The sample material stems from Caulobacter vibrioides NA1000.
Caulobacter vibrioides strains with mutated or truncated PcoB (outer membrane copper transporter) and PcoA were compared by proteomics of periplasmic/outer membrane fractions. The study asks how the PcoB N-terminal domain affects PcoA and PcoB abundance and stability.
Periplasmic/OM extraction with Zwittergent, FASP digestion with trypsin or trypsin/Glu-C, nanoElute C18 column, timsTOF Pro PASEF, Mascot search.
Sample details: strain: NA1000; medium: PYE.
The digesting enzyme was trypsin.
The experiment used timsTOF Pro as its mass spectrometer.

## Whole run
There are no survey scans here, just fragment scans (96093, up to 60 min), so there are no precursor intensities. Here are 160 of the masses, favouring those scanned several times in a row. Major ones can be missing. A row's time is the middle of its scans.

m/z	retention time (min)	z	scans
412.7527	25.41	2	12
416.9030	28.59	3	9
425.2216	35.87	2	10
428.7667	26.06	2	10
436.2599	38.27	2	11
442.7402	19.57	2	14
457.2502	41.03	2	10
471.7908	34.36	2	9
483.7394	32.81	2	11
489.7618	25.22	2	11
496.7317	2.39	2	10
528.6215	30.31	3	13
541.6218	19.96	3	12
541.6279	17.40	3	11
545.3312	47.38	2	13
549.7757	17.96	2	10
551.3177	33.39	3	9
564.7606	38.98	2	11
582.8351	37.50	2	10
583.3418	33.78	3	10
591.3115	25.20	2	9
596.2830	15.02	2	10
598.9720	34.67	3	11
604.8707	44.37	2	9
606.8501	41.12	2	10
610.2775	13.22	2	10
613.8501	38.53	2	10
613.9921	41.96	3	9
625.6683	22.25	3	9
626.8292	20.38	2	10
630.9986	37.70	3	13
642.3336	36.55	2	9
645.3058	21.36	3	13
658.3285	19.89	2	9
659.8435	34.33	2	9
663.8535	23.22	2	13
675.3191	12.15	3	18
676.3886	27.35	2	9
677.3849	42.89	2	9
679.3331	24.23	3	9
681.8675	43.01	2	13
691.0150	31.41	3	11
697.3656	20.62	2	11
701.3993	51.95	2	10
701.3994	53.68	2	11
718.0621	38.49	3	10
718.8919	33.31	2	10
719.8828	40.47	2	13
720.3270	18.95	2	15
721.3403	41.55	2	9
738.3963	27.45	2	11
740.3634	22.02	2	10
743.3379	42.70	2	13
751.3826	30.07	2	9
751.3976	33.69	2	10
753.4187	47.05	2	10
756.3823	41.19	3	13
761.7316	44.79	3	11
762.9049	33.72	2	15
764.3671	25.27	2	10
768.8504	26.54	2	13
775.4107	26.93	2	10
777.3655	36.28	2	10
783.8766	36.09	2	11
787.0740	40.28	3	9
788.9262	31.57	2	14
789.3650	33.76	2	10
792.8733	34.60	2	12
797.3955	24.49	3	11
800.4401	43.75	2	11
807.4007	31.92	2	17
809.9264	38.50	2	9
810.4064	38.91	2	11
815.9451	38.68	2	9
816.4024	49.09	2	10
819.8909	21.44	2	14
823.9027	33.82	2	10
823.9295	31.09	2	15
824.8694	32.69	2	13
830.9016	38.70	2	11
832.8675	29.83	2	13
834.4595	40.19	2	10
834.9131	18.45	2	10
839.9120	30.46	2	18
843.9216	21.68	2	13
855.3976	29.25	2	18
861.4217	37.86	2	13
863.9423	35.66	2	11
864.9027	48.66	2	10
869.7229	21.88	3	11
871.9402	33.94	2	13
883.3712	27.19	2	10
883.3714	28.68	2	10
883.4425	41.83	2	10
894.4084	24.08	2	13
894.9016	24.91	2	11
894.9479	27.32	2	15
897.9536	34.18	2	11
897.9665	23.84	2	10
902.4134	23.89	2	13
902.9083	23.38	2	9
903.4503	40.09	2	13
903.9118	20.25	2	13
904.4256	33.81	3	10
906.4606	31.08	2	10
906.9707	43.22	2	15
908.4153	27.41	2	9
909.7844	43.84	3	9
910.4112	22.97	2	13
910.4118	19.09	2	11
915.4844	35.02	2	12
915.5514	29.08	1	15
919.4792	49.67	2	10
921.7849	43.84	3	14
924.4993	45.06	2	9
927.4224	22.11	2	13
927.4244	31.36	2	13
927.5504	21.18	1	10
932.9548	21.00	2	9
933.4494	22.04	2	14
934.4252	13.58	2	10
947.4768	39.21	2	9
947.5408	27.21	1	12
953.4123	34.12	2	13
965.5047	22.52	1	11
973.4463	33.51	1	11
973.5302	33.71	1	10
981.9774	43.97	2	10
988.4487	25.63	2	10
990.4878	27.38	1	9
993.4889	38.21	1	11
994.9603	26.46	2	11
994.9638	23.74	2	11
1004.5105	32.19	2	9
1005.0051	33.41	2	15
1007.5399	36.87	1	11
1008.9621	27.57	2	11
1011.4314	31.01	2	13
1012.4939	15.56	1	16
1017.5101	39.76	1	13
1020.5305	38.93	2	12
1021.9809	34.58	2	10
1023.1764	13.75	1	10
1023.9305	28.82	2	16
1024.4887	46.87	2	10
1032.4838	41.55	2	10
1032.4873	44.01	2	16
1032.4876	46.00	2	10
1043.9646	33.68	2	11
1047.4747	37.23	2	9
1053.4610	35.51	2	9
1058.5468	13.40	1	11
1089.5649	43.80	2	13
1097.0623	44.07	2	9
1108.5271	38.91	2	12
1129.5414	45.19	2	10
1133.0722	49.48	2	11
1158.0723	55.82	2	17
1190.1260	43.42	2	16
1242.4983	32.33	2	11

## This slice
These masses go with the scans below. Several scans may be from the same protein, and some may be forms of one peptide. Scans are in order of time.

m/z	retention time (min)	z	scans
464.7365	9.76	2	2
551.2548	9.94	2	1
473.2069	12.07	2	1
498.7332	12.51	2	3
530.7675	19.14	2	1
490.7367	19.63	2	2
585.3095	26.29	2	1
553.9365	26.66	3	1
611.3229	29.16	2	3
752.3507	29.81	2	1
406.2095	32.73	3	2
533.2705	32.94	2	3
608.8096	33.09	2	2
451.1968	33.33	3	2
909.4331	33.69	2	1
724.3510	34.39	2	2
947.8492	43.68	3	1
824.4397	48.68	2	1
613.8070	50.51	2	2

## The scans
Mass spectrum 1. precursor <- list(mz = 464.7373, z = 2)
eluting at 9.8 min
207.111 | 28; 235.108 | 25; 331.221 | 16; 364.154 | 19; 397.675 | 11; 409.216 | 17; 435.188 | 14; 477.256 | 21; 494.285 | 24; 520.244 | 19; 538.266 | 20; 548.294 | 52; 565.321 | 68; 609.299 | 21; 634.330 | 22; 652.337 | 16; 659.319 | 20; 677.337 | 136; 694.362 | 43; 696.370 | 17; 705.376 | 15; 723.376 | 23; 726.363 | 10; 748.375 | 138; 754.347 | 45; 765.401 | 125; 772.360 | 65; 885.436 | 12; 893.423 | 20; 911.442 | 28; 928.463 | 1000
Proposed peptide: YAEAYRR
Confidence: firm, 99%
Source protein: Myo-inositol 2-dehydrogenase IdhA (idhA, A0A0H3C7V9)
Peak annotations: 331.221 y2 | 494.285 y3 | 565.321 y4 | 694.362 y5 | 765.401 y6 | 235.108 b2 | 364.154 b3 | 435.188 b4 | 754.347 b6 | 477.256 y3-NH3 | 548.294 y4-NH3 | 677.337 y5-NH3 | 748.375 y6-NH3 | 207.111 a2 | 928.463 precursor

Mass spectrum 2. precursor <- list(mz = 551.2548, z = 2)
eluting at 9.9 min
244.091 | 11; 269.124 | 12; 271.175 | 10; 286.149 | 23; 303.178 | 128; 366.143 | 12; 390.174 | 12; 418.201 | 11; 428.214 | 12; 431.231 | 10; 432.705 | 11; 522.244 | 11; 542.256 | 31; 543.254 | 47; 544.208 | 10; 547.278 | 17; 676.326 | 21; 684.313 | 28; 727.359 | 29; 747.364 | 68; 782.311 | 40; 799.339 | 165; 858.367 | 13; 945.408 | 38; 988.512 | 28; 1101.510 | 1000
Proposed peptide: RSGYGYDQR
Confidence: firm, 99%
Source protein: Myo-inositol 2-dehydrogenase IdhA (idhA, A0A0H3C7V9)
Peak annotations: 303.178 y2 | 418.201 y3 | 858.367 y7 | 945.408 y8 | 684.313 b6 | 799.339 b7 | 286.149 y2-NH3 | 782.311 b7-NH3 | 542.256 precursor-H2O^2+ | 1101.510 precursor

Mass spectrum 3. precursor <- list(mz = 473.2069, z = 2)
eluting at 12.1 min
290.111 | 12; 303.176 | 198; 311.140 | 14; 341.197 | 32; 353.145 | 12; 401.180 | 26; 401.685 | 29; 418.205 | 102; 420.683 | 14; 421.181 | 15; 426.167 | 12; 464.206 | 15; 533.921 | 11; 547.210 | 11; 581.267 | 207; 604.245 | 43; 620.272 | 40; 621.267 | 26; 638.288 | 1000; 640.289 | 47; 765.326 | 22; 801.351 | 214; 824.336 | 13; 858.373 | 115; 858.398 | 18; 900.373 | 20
Against scan 2, this peptide measures about 156.10 Da lighter. The peaks in common include that scan's y2, y3 and y7.
Proposed peptide: SGYGYDQR
Confidence: firm, 99%
Source protein: Myo-inositol 2-dehydrogenase IdhA (idhA, A0A0H3C7V9)
Peak annotations: 303.176 y2 | 418.205 y3 | 581.267 y4 | 638.288 y5 | 801.351 y6 | 401.180 y6^2+ | 858.373 y7 | 620.272 y5-H2O | 621.267 y5-NH3 | 420.683 y7-H2O^2+ | 421.181 y7-NH3^2+ | 290.111 b3-H2O | 464.206 precursor-H2O^2+

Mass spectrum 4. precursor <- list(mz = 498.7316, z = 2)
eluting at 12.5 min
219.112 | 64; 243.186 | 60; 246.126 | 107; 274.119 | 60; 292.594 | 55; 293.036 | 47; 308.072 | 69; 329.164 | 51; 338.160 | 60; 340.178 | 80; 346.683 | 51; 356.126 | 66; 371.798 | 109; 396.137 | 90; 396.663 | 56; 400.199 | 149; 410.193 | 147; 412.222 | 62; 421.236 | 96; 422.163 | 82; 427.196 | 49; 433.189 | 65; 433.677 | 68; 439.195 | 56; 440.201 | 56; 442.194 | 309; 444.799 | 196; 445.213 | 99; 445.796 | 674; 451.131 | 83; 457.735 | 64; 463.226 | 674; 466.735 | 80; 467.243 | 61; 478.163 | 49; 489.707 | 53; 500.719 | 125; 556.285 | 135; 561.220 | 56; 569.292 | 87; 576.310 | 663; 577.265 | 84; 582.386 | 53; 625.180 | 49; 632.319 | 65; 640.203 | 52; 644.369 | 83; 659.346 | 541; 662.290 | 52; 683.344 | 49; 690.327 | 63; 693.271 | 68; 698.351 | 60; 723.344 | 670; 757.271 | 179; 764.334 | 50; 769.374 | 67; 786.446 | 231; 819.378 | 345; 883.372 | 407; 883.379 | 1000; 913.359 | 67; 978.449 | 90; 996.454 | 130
Proposed peptide: IC[Carbamidomethyl]M[Oxidation]ISNSR
Confidence: good, 95%
Source protein: Myo-inositol 2-dehydrogenase IdhA (idhA, A0A0H3C7V9)
Peak annotations: 463.226 y4 | 576.310 y5 | 723.344 y6 | 883.379 y7 | 442.194 y7^2+ | 274.119 b2 | 445.213 y4-H2O | 659.346 y6-CH4SO | 819.378 y7-CH4SO | 410.193 y7-CH4SO^2+ | 433.189 y7-H2O^2+ | 433.677 y7-NH3^2+ | 246.126 a2 | 466.735 precursor-CH4SO^2+ | 996.454 precursor

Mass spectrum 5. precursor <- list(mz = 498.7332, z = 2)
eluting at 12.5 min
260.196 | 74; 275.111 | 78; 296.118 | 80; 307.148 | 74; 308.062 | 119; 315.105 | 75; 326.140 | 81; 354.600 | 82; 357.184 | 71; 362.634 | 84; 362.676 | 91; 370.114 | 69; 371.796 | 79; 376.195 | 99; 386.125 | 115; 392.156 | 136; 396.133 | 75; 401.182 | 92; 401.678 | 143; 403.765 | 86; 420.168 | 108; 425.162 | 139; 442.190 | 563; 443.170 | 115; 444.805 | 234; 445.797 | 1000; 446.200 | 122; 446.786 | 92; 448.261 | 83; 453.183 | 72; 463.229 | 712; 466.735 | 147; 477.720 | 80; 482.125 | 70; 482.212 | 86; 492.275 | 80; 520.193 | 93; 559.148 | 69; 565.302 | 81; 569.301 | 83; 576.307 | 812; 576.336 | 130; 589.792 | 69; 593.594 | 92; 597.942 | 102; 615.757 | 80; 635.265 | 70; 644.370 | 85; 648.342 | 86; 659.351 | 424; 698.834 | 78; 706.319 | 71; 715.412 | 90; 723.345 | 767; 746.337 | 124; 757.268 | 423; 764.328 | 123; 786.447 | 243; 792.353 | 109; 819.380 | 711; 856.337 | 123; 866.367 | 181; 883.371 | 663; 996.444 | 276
The same precursor as scan 4 and at about the same time. The peaks in common include that scan's y4, y5, y6, y7 and y7^2+.
Proposed peptide: IC[Carbamidomethyl]M[Oxidation]ISNSR
Confidence: firm, 99%
Source protein: Myo-inositol 2-dehydrogenase IdhA (idhA, A0A0H3C7V9)
Peak annotations: 376.195 y3 | 463.229 y4 | 576.307 y5 | 723.345 y6 | 883.371 y7 | 442.190 y7^2+ | 446.200 y4-NH3 | 706.319 y6-NH3 | 819.380 y7-CH4SO | 466.735 precursor-CH4SO^2+

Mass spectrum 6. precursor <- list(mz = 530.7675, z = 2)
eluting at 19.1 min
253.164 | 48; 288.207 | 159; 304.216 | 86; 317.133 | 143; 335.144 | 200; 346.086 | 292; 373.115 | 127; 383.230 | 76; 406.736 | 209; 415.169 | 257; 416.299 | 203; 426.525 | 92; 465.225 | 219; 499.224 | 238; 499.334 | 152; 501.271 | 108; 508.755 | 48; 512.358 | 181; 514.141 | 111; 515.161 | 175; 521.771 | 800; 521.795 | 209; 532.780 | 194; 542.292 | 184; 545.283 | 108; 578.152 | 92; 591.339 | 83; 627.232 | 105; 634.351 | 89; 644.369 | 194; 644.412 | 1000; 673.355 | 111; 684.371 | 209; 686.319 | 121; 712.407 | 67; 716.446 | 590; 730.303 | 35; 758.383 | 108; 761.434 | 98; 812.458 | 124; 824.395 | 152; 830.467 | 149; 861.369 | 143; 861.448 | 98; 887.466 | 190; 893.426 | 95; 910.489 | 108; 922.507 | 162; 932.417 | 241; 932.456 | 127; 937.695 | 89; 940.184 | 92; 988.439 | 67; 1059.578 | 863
Proposed peptide: DDDADLLRK
Confidence: good, 90%
Source protein: Ribosomal RNA large subunit methyltransferase J (rlmJ, A0A0H3C6L3)
Peak annotations: 416.299 y3 | 644.412 y5 | 830.467 y7 | 346.086 b3 | 512.358 y4-NH3 | 812.458 y7-H2O | 406.736 y7-H2O^2+ | 514.141 b5-H2O | 627.232 b6-H2O | 521.771 precursor-H2O^2+

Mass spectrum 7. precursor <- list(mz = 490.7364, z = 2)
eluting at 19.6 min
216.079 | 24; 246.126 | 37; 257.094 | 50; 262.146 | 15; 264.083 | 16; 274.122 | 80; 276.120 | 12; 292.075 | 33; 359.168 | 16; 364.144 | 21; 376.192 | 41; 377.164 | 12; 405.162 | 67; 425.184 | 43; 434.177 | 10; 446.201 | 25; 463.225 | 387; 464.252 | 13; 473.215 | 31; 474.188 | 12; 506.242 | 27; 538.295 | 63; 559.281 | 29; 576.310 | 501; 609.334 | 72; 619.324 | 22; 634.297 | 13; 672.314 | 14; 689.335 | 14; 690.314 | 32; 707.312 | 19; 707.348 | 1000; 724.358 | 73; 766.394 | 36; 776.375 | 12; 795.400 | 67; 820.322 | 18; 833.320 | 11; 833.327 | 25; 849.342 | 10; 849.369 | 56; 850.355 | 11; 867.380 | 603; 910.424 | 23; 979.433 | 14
Against scan 4, the neutral mass is about 15.99 Da lighter. Recurring here: that scan's b2, y4 and y5. Shifted by that mass: scan 4's y6 to 707.348, y7 to 867.380.
Proposed peptide: IC[Carbamidomethyl]MISNSR
Confidence: firm, 99%
Source protein: Myo-inositol 2-dehydrogenase IdhA (idhA, A0A0H3C7V9)
Peak annotations: 376.192 y3 | 463.225 y4 | 576.310 y5 | 707.348 y6 | 867.380 y7 | 274.122 b2 | 405.162 b3 | 359.168 y3-NH3 | 446.201 y4-NH3 | 559.281 y5-NH3 | 689.335 y6-H2O | 849.369 y7-H2O | 850.355 y7-NH3 | 425.184 y7-H2O^2+ | 246.126 a2 | 377.164 a3
Likely interfering peptide: ADADAYLSR (2+), giving 538.295 y4 | 609.334 y5 | 724.358 y6 | 795.400 y7 | 910.424 y8

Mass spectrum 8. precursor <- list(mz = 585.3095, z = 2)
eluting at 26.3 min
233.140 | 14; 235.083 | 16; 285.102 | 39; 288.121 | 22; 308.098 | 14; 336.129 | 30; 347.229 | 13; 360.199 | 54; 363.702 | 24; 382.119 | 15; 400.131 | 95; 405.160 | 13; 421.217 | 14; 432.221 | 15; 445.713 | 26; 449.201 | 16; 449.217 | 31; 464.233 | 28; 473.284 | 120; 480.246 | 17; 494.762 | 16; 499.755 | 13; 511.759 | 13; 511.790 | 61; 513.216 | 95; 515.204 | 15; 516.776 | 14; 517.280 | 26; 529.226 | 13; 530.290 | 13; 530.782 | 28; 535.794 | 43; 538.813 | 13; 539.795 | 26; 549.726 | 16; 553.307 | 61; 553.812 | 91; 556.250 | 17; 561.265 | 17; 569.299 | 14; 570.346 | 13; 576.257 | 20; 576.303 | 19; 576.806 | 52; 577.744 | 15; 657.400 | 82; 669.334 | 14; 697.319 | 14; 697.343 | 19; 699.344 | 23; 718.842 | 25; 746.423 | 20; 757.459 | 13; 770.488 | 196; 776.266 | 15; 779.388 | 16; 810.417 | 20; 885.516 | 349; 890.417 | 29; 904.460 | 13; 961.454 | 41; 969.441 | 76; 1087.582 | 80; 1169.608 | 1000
Proposed peptide: M[Oxidation]HDIAILGAGR
Confidence: firm, 99%
Source protein: Myo-inositol 2-dehydrogenase IdhA (idhA, A0A0H3C7V9)
Peak annotations: 360.199 y4 | 473.284 y5 | 657.400 y7 | 770.488 y8 | 885.516 y9 | 511.790 y10^2+ | 285.102 b2 | 400.131 b3 | 513.216 b4 | 697.343 b6 | 810.417 b7 | 336.129 b3-CH4SO | 382.119 b3-H2O | 449.217 b4-CH4SO | 746.423 b7-CH4SO | 669.334 a6 | 553.307 precursor-CH4SO^2+ | 576.303 precursor-H2O^2+ | 1169.608 precursor

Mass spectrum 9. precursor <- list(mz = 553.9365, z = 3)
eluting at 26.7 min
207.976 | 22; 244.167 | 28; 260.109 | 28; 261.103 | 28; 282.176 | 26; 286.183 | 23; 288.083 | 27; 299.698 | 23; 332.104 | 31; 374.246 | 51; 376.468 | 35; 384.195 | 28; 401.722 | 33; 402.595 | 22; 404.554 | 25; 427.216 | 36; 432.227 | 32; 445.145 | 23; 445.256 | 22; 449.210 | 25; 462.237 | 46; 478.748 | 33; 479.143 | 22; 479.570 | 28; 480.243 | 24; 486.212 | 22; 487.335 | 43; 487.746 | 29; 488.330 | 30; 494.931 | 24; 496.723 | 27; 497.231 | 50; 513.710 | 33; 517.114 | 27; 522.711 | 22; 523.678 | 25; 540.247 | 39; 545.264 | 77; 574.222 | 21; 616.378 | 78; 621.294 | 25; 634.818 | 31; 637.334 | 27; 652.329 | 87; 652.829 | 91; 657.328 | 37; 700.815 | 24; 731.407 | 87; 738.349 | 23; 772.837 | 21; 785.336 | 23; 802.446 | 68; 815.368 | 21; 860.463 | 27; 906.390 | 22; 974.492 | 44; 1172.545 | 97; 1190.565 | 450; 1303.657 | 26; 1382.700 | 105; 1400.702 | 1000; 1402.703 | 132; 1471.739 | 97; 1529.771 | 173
Proposed peptide: MGAPLTDDGADEIAKR
Confidence: firm, 99%
Source protein: Holliday junction branch migration complex subunit RuvB (ruvB, B8H454)
Peak annotations: 374.246 y3 | 487.335 y4 | 244.167 y4^2+ | 616.378 y5 | 731.407 y6 | 802.446 y7 | 401.722 y7^2+ | 974.492 y9 | 487.746 y9^2+ | 545.264 y10^2+ | 1190.565 y11 | 1303.657 y12 | 652.329 y12^2+ | 1400.702 y13 | 1471.739 y14 | 260.109 b3 | 286.183 y2-NH3 | 478.748 y9-H2O^2+ | 1172.545 y11-H2O | 1382.700 y13-H2O | 288.083 int(DDG) | 427.216 int(PLTD) | 652.829 y12^2+ isotope

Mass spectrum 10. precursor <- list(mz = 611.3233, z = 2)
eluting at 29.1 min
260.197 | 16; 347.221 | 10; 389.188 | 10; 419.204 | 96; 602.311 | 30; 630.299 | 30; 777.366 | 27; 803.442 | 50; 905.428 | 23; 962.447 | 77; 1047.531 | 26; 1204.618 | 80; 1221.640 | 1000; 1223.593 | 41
Proposed peptide: RFDPNFQGLK
Confidence: firm, 99%
Source protein: Myo-inositol 2-dehydrogenase IdhA (idhA, A0A0H3C7V9)
Peak annotations: 260.197 y2 | 803.442 y7 | 419.204 b3 | 630.299 b5 | 777.366 b6 | 389.188 b6^2+ | 905.428 b7 | 962.447 b8 | 1047.531 y9-H2O | 1221.640 precursor

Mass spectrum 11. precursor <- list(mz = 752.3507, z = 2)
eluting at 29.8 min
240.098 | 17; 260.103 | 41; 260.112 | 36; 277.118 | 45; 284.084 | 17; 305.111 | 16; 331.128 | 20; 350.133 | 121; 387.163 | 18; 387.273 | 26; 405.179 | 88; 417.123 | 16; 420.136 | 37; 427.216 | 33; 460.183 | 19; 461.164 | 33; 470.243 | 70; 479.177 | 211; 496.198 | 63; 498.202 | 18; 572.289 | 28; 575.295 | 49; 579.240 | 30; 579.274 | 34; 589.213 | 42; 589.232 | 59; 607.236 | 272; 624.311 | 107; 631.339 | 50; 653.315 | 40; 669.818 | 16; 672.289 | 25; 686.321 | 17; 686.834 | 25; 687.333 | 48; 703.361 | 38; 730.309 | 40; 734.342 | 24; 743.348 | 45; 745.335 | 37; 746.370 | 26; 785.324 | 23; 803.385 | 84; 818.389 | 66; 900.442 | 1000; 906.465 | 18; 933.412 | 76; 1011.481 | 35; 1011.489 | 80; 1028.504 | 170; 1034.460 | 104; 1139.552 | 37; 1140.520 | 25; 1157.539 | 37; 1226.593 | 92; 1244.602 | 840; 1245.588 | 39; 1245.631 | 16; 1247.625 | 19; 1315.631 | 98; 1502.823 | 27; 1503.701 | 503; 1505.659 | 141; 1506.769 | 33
Compared with scan 9, the neutral mass is about 156.10 Da lighter. Shared peaks include scan 9's b3. Shifted by that mass: that scan's y6 to 575.295 (y5 here), y9 to 818.389 (y8 here), y11 to 1034.460 (y10 here), y13 to 1244.602 (y12 here), y14 to 1315.631 (y13 here).
Proposed peptide: MGAPLTDDGADEIAK
Confidence: firm, 99%
Source protein: Holliday junction branch migration complex subunit RuvB (ruvB, B8H454)
Peak annotations: 575.295 y5 | 703.361 y7 | 818.389 y8 | 933.412 y9 | 1034.460 y10 | 1244.602 y12 | 1315.631 y13 | 686.834 y14^2+ | 260.103 b3 | 470.243 b5 | 686.321 b7 | 1226.593 y12-H2O | 743.348 precursor-H2O^2+ | 1503.701 precursor | 427.216 int(PLTD)

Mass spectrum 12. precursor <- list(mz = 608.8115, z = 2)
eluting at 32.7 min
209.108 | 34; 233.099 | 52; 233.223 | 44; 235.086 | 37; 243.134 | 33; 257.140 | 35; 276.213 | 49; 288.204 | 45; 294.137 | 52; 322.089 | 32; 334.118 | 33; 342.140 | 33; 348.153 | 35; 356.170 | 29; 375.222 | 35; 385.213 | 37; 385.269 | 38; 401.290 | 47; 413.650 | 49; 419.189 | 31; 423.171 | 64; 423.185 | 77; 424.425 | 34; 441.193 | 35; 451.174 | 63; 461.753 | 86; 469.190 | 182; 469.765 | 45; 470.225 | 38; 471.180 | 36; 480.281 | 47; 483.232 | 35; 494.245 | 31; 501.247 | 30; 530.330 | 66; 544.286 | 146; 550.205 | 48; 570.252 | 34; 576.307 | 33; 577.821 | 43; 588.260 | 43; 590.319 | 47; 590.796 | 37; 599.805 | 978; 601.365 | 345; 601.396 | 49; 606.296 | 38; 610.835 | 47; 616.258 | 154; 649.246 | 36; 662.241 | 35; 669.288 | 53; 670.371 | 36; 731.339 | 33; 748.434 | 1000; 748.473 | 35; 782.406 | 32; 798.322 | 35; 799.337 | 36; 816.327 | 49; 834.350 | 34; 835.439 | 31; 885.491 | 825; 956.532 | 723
Proposed peptide: EMAHFAEIIR
Confidence: firm, 99%
Source protein: Myo-inositol 2-dehydrogenase IdhA (idhA, A0A0H3C7V9)
Peak annotations: 288.204 y2 | 401.290 y3 | 530.330 y4 | 601.365 y5 | 748.434 y6 | 885.491 y7 | 956.532 y8 | 544.286 y9^2+ | 469.190 b4 | 616.258 b5 | 816.327 b7 | 469.765 y8-H2O^2+ | 451.174 b4-H2O | 669.288 b6-H2O | 798.322 b7-H2O | 233.099 a2 | 441.193 a4 | 588.260 a5 | 599.805 precursor-H2O^2+ | 243.134 int(EI) | 348.153 int(FAE) | 356.170 int(AHF)

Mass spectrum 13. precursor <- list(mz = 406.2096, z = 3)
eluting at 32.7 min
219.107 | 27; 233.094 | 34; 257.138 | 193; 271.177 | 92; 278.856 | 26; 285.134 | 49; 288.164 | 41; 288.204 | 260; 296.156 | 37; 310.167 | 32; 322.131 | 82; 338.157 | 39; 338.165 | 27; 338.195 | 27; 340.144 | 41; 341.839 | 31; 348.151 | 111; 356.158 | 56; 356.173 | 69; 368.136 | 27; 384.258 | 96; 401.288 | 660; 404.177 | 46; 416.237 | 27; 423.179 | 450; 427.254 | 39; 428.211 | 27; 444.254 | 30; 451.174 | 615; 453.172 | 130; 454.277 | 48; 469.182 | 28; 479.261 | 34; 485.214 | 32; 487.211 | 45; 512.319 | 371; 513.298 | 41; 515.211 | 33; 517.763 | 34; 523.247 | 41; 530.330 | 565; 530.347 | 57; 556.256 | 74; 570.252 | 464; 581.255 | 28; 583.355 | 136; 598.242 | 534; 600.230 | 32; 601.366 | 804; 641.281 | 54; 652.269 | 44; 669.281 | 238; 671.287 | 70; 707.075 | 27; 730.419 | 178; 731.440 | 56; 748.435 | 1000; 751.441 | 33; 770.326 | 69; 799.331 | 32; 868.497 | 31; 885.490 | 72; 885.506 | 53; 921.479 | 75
The same neutral mass as scan 12, in a different charge state and at about the same time. The peaks in common include that scan's b4, y2, y3, y4, y5, y6 and y7.
Proposed peptide: EMAHFAEIIR
Confidence: firm, 99%
Source protein: Myo-inositol 2-dehydrogenase IdhA (idhA, A0A0H3C7V9)
Peak annotations: 288.204 y2 | 401.288 y3 | 530.330 y4 | 601.366 y5 | 748.435 y6 | 885.490 y7 | 469.182 b4 | 271.177 y2-NH3 | 384.258 y3-NH3 | 512.319 y4-H2O | 513.298 y4-NH3 | 583.355 y5-H2O | 730.419 y6-H2O | 451.174 b4-H2O | 598.242 b5-H2O | 669.281 b6-H2O | 233.094 a2 | 257.138 int(HF-CO) | 285.134 int(HF) | 340.144 int(MAH) | 356.173 int(AHF) | 427.254 int(AEII) | 485.214 int(HFAE) | 487.211 int(MAHF)

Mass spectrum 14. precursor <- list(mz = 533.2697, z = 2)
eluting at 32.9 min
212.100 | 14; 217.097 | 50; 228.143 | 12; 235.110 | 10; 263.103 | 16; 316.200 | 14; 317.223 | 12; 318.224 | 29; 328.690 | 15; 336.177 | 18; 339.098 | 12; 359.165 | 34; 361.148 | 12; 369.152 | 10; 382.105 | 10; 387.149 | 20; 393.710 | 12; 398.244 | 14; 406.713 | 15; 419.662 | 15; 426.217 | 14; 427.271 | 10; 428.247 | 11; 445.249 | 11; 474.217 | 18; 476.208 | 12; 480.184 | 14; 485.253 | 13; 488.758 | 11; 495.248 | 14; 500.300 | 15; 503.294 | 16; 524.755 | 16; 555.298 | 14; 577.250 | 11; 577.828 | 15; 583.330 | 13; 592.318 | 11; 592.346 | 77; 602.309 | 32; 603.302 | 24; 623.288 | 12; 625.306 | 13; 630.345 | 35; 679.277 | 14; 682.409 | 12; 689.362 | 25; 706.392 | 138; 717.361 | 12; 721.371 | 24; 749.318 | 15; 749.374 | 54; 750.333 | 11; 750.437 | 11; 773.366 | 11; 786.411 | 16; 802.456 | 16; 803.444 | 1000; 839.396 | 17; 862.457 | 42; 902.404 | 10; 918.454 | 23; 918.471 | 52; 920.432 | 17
Against scan 10, this peptide measures about 156.11 Da lighter. Shared peaks include that scan's y7. Shifted by that mass: scan 10's b3 to 263.103 (b2 here), b7 to 749.318 (b6 here).
Proposed peptide: FDPNFQGLK
Confidence: firm, 99%
Source protein: Myo-inositol 2-dehydrogenase IdhA (idhA, A0A0H3C7V9)
Peak annotations: 317.223 y3 | 592.346 y5 | 706.392 y6 | 803.444 y7 | 918.471 y8 | 263.103 b2 | 749.318 b6 | 427.271 y4-H2O | 428.247 y4-NH3 | 689.362 y6-NH3 | 786.411 y7-NH3 | 393.710 y7-NH3^2+ | 902.404 b8-NH3 | 235.110 a2 | 524.755 precursor-NH3^2+

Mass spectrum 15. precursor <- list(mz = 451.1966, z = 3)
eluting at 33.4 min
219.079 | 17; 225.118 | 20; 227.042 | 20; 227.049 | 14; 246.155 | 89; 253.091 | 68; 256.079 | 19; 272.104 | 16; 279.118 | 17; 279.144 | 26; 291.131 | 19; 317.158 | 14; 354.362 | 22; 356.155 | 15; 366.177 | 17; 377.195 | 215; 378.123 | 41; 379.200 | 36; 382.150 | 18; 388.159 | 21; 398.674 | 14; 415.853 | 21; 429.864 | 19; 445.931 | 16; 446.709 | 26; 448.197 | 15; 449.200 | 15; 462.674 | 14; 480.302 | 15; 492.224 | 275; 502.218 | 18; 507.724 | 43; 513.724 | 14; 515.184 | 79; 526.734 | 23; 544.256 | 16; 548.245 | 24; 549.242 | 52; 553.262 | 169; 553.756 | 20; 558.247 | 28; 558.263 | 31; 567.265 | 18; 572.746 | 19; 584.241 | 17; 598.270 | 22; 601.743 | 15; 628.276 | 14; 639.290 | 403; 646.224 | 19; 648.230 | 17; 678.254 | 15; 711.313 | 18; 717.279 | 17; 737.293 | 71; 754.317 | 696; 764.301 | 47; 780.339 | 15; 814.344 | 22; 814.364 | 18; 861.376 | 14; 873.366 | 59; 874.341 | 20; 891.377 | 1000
Proposed peptide: DMTIHDFDMAR
Confidence: firm, 99%
Source protein: Myo-inositol 2-dehydrogenase IdhA (idhA, A0A0H3C7V9)
Peak annotations: 246.155 y2 | 377.195 y3 | 492.224 y4 | 639.290 y5 | 754.317 y6 | 891.377 y7 | 553.262 y9^2+ | 598.270 b5 | 737.293 y6-NH3 | 873.366 y7-H2O | 874.341 y7-NH3 | 544.256 y9-H2O^2+ | 219.079 a2 | 253.091 int(HD) | 366.177 int(IHD) | 515.184 int(HDFD)

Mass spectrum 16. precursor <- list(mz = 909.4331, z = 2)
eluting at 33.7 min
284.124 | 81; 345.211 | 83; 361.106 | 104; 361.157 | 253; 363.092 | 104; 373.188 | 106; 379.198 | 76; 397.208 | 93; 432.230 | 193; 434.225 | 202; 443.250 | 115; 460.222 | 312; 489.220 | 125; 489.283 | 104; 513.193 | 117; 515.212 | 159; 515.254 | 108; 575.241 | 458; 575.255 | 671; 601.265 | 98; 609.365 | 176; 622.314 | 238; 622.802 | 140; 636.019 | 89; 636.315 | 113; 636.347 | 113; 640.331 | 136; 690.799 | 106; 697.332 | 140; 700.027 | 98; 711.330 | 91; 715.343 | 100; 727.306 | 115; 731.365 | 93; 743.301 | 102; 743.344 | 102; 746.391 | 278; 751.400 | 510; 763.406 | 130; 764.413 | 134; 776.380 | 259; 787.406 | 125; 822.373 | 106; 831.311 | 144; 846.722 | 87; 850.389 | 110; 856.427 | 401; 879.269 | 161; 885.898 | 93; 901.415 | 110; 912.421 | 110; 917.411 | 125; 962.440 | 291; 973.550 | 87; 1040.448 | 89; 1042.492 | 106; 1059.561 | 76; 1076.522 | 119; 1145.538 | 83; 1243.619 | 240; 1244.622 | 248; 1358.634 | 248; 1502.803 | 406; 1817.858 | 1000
Proposed peptide: SC[Carbamidomethyl]LVDPAIGEAGDVDTAK
Confidence: good, 90%
Source protein: Myo-inositol 2-dehydrogenase IdhA (idhA, A0A0H3C7V9)
Peak annotations: 434.225 y4 | 776.380 y8 | 962.440 y10 | 1243.619 y13 | 622.314 y13^2+ | 1358.634 y14 | 361.157 b3 | 460.222 b4 | 575.255 b5 | 743.344 b7 | 856.427 b8 | 1042.492 b10 | 432.230 a4 | 715.343 a7 | 1817.858 precursor | 284.124 int(DPA) | 397.208 int(DPAI) | 1244.622 y13 isotope

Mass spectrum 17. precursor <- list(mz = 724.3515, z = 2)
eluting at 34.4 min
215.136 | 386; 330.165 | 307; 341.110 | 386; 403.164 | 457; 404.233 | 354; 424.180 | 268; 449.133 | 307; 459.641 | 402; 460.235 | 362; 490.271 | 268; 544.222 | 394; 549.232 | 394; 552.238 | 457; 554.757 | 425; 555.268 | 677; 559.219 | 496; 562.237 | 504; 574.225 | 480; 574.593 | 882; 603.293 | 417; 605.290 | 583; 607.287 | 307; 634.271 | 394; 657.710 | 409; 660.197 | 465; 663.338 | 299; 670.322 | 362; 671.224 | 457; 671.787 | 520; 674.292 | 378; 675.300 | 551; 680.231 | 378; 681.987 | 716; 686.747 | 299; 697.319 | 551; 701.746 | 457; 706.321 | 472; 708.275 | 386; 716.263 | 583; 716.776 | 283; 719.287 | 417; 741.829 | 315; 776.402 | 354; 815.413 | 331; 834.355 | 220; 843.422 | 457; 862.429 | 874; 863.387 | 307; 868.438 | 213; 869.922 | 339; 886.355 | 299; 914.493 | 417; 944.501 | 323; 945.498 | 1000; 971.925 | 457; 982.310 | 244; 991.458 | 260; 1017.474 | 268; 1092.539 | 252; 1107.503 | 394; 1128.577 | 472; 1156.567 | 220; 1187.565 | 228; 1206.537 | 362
Proposed peptide: LEVDESGLDSLDR
Confidence: good, 90%
Source protein: Holliday junction branch migration complex subunit RuvB (ruvB, B8H454)
Peak annotations: 490.271 y4 | 605.290 y5 | 862.429 y8 | 991.458 y9 | 603.293 y11^2+ | 843.422 b8 | 1187.565 y11-H2O | 215.136 a2

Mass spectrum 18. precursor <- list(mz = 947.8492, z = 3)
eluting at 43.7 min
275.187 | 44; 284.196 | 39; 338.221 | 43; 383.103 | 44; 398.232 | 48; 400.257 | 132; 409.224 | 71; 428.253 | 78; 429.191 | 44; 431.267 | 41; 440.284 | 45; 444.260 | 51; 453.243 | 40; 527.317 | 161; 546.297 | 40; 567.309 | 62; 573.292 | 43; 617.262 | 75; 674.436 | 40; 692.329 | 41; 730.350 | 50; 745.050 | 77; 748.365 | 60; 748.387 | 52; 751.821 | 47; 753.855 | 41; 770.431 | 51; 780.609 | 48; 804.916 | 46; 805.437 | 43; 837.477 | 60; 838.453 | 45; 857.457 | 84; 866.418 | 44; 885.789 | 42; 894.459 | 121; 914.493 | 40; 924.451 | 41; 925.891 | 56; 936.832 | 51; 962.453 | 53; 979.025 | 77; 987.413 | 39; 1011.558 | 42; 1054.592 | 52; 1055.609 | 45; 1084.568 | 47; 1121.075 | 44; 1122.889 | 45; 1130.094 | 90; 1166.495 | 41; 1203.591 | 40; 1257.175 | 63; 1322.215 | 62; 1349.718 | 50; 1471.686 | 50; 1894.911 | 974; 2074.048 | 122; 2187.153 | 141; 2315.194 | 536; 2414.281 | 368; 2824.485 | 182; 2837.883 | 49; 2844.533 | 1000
Proposed peptide: LSAGVVGALETVHITSHDPAPPPVSYVK
Confidence: tentative, 60%
Source protein: Myo-inositol 2-dehydrogenase IdhA (idhA, A0A0H3C7V9), if the peptide is right
Peak annotations: 1054.592 y10 | 2074.048 y19 | 2187.153 y20 | 2315.194 y22 | 2414.281 y23 | 1257.175 y24^2+ | 857.457 y25^3+ | 428.253 b5 | 527.317 b6 | 894.459 b18^2+ | 1121.075 y21-NH3^2+ | 400.257 a5

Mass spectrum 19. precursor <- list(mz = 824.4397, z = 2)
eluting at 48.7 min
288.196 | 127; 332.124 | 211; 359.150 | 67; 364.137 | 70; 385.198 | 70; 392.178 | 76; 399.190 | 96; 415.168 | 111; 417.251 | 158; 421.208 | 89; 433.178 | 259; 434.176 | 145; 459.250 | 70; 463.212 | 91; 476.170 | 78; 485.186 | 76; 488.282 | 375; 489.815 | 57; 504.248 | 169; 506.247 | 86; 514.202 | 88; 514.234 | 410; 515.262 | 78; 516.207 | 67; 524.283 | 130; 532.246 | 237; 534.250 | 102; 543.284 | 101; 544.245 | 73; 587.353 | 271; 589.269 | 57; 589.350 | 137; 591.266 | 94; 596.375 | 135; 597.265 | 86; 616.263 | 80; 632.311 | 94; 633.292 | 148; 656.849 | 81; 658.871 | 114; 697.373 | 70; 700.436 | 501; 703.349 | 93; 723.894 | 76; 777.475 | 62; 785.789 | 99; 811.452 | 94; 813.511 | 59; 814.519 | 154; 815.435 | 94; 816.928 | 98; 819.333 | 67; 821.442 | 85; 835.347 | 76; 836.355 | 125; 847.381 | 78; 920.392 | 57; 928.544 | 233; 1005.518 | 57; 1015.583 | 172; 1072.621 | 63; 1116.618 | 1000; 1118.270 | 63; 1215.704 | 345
Proposed peptide: AMETVTSDLLVAELR
Confidence: firm, 99%
Source protein: Ribosomal RNA large subunit methyltransferase J (rlmJ, A0A0H3C6L3)
Peak annotations: 417.251 y3 | 488.282 y4 | 587.353 y5 | 700.436 y6 | 813.511 y7 | 928.544 y8 | 1015.583 y9 | 1116.618 y10 | 1215.704 y11 | 658.871 y12^2+ | 332.124 b3 | 433.178 b4 | 532.246 b5 | 633.292 b6 | 835.347 b8 | 415.168 b4-H2O | 514.234 b5-H2O | 504.248 a5 | 815.435 precursor-H2O^2+

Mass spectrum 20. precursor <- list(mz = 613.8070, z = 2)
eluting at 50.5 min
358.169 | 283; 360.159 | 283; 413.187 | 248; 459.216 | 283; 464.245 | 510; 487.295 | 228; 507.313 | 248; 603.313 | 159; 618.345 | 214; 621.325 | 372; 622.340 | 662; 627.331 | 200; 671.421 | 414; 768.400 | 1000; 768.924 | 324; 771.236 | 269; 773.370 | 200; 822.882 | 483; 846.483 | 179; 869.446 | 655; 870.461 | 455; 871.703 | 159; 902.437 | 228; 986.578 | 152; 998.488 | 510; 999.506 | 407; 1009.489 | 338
Proposed peptide: DLETFDAFLR
Confidence: good, 90%
Source protein: Ribosomal RNA large subunit methyltransferase J (rlmJ, A0A0H3C6L3)
Peak annotations: 768.400 y6 | 869.446 y7 | 998.488 y8

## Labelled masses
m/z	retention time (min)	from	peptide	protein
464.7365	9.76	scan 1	YAEAYRR	idhA
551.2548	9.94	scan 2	RSGYGYDQR	idhA
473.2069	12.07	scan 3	SGYGYDQR	idhA
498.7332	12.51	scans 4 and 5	IC[Carbamidomethyl]M[Oxidation]ISNSR	idhA
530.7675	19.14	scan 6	DDDADLLRK	rlmJ
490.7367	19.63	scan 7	IC[Carbamidomethyl]MISNSR	idhA
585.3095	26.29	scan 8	M[Oxidation]HDIAILGAGR	idhA
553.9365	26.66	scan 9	MGAPLTDDGADEIAKR	ruvB
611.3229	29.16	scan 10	RFDPNFQGLK	idhA
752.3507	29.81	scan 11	MGAPLTDDGADEIAK	ruvB
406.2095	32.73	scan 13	EMAHFAEIIR	idhA
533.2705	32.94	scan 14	FDPNFQGLK	idhA
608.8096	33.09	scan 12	EMAHFAEIIR	idhA
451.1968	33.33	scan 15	DMTIHDFDMAR	idhA
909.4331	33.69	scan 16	SC[Carbamidomethyl]LVDPAIGEAGDVDTAK	idhA
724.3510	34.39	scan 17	LEVDESGLDSLDR	ruvB
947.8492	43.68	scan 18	LSAGVVGALETVHITSHDPAPPPVSYVK (uncertain)	idhA, if the peptide is right
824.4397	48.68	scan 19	AMETVTSDLLVAELR	rlmJ
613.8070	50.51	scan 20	DLETFDAFLR	rlmJ

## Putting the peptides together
- Scans 1, 2, 3, 4, 5, 7, 8, 10, 12, 13, 14, 15 and 16: 10 peptides of Myo-inositol 2-dehydrogenase IdhA (idhA, A0A0H3C7V9). These scans cover residues 1-11, 122-131, 169-179, 194-211, 221-237 and 278-294 of its 328 residues. Scan 18 may belong here too.
- Scans 6, 19 and 20: 3 peptides of Ribosomal RNA large subunit methyltransferase J (rlmJ, A0A0H3C6L3). These scans cover residues 120-128 and 198-222 of its 273 residues.
- Scans 9, 11 and 17: 3 peptides of Holliday junction branch migration complex subunit RuvB (ruvB, B8H454). These scans cover residues 198-213 and 252-264 of its 346 residues.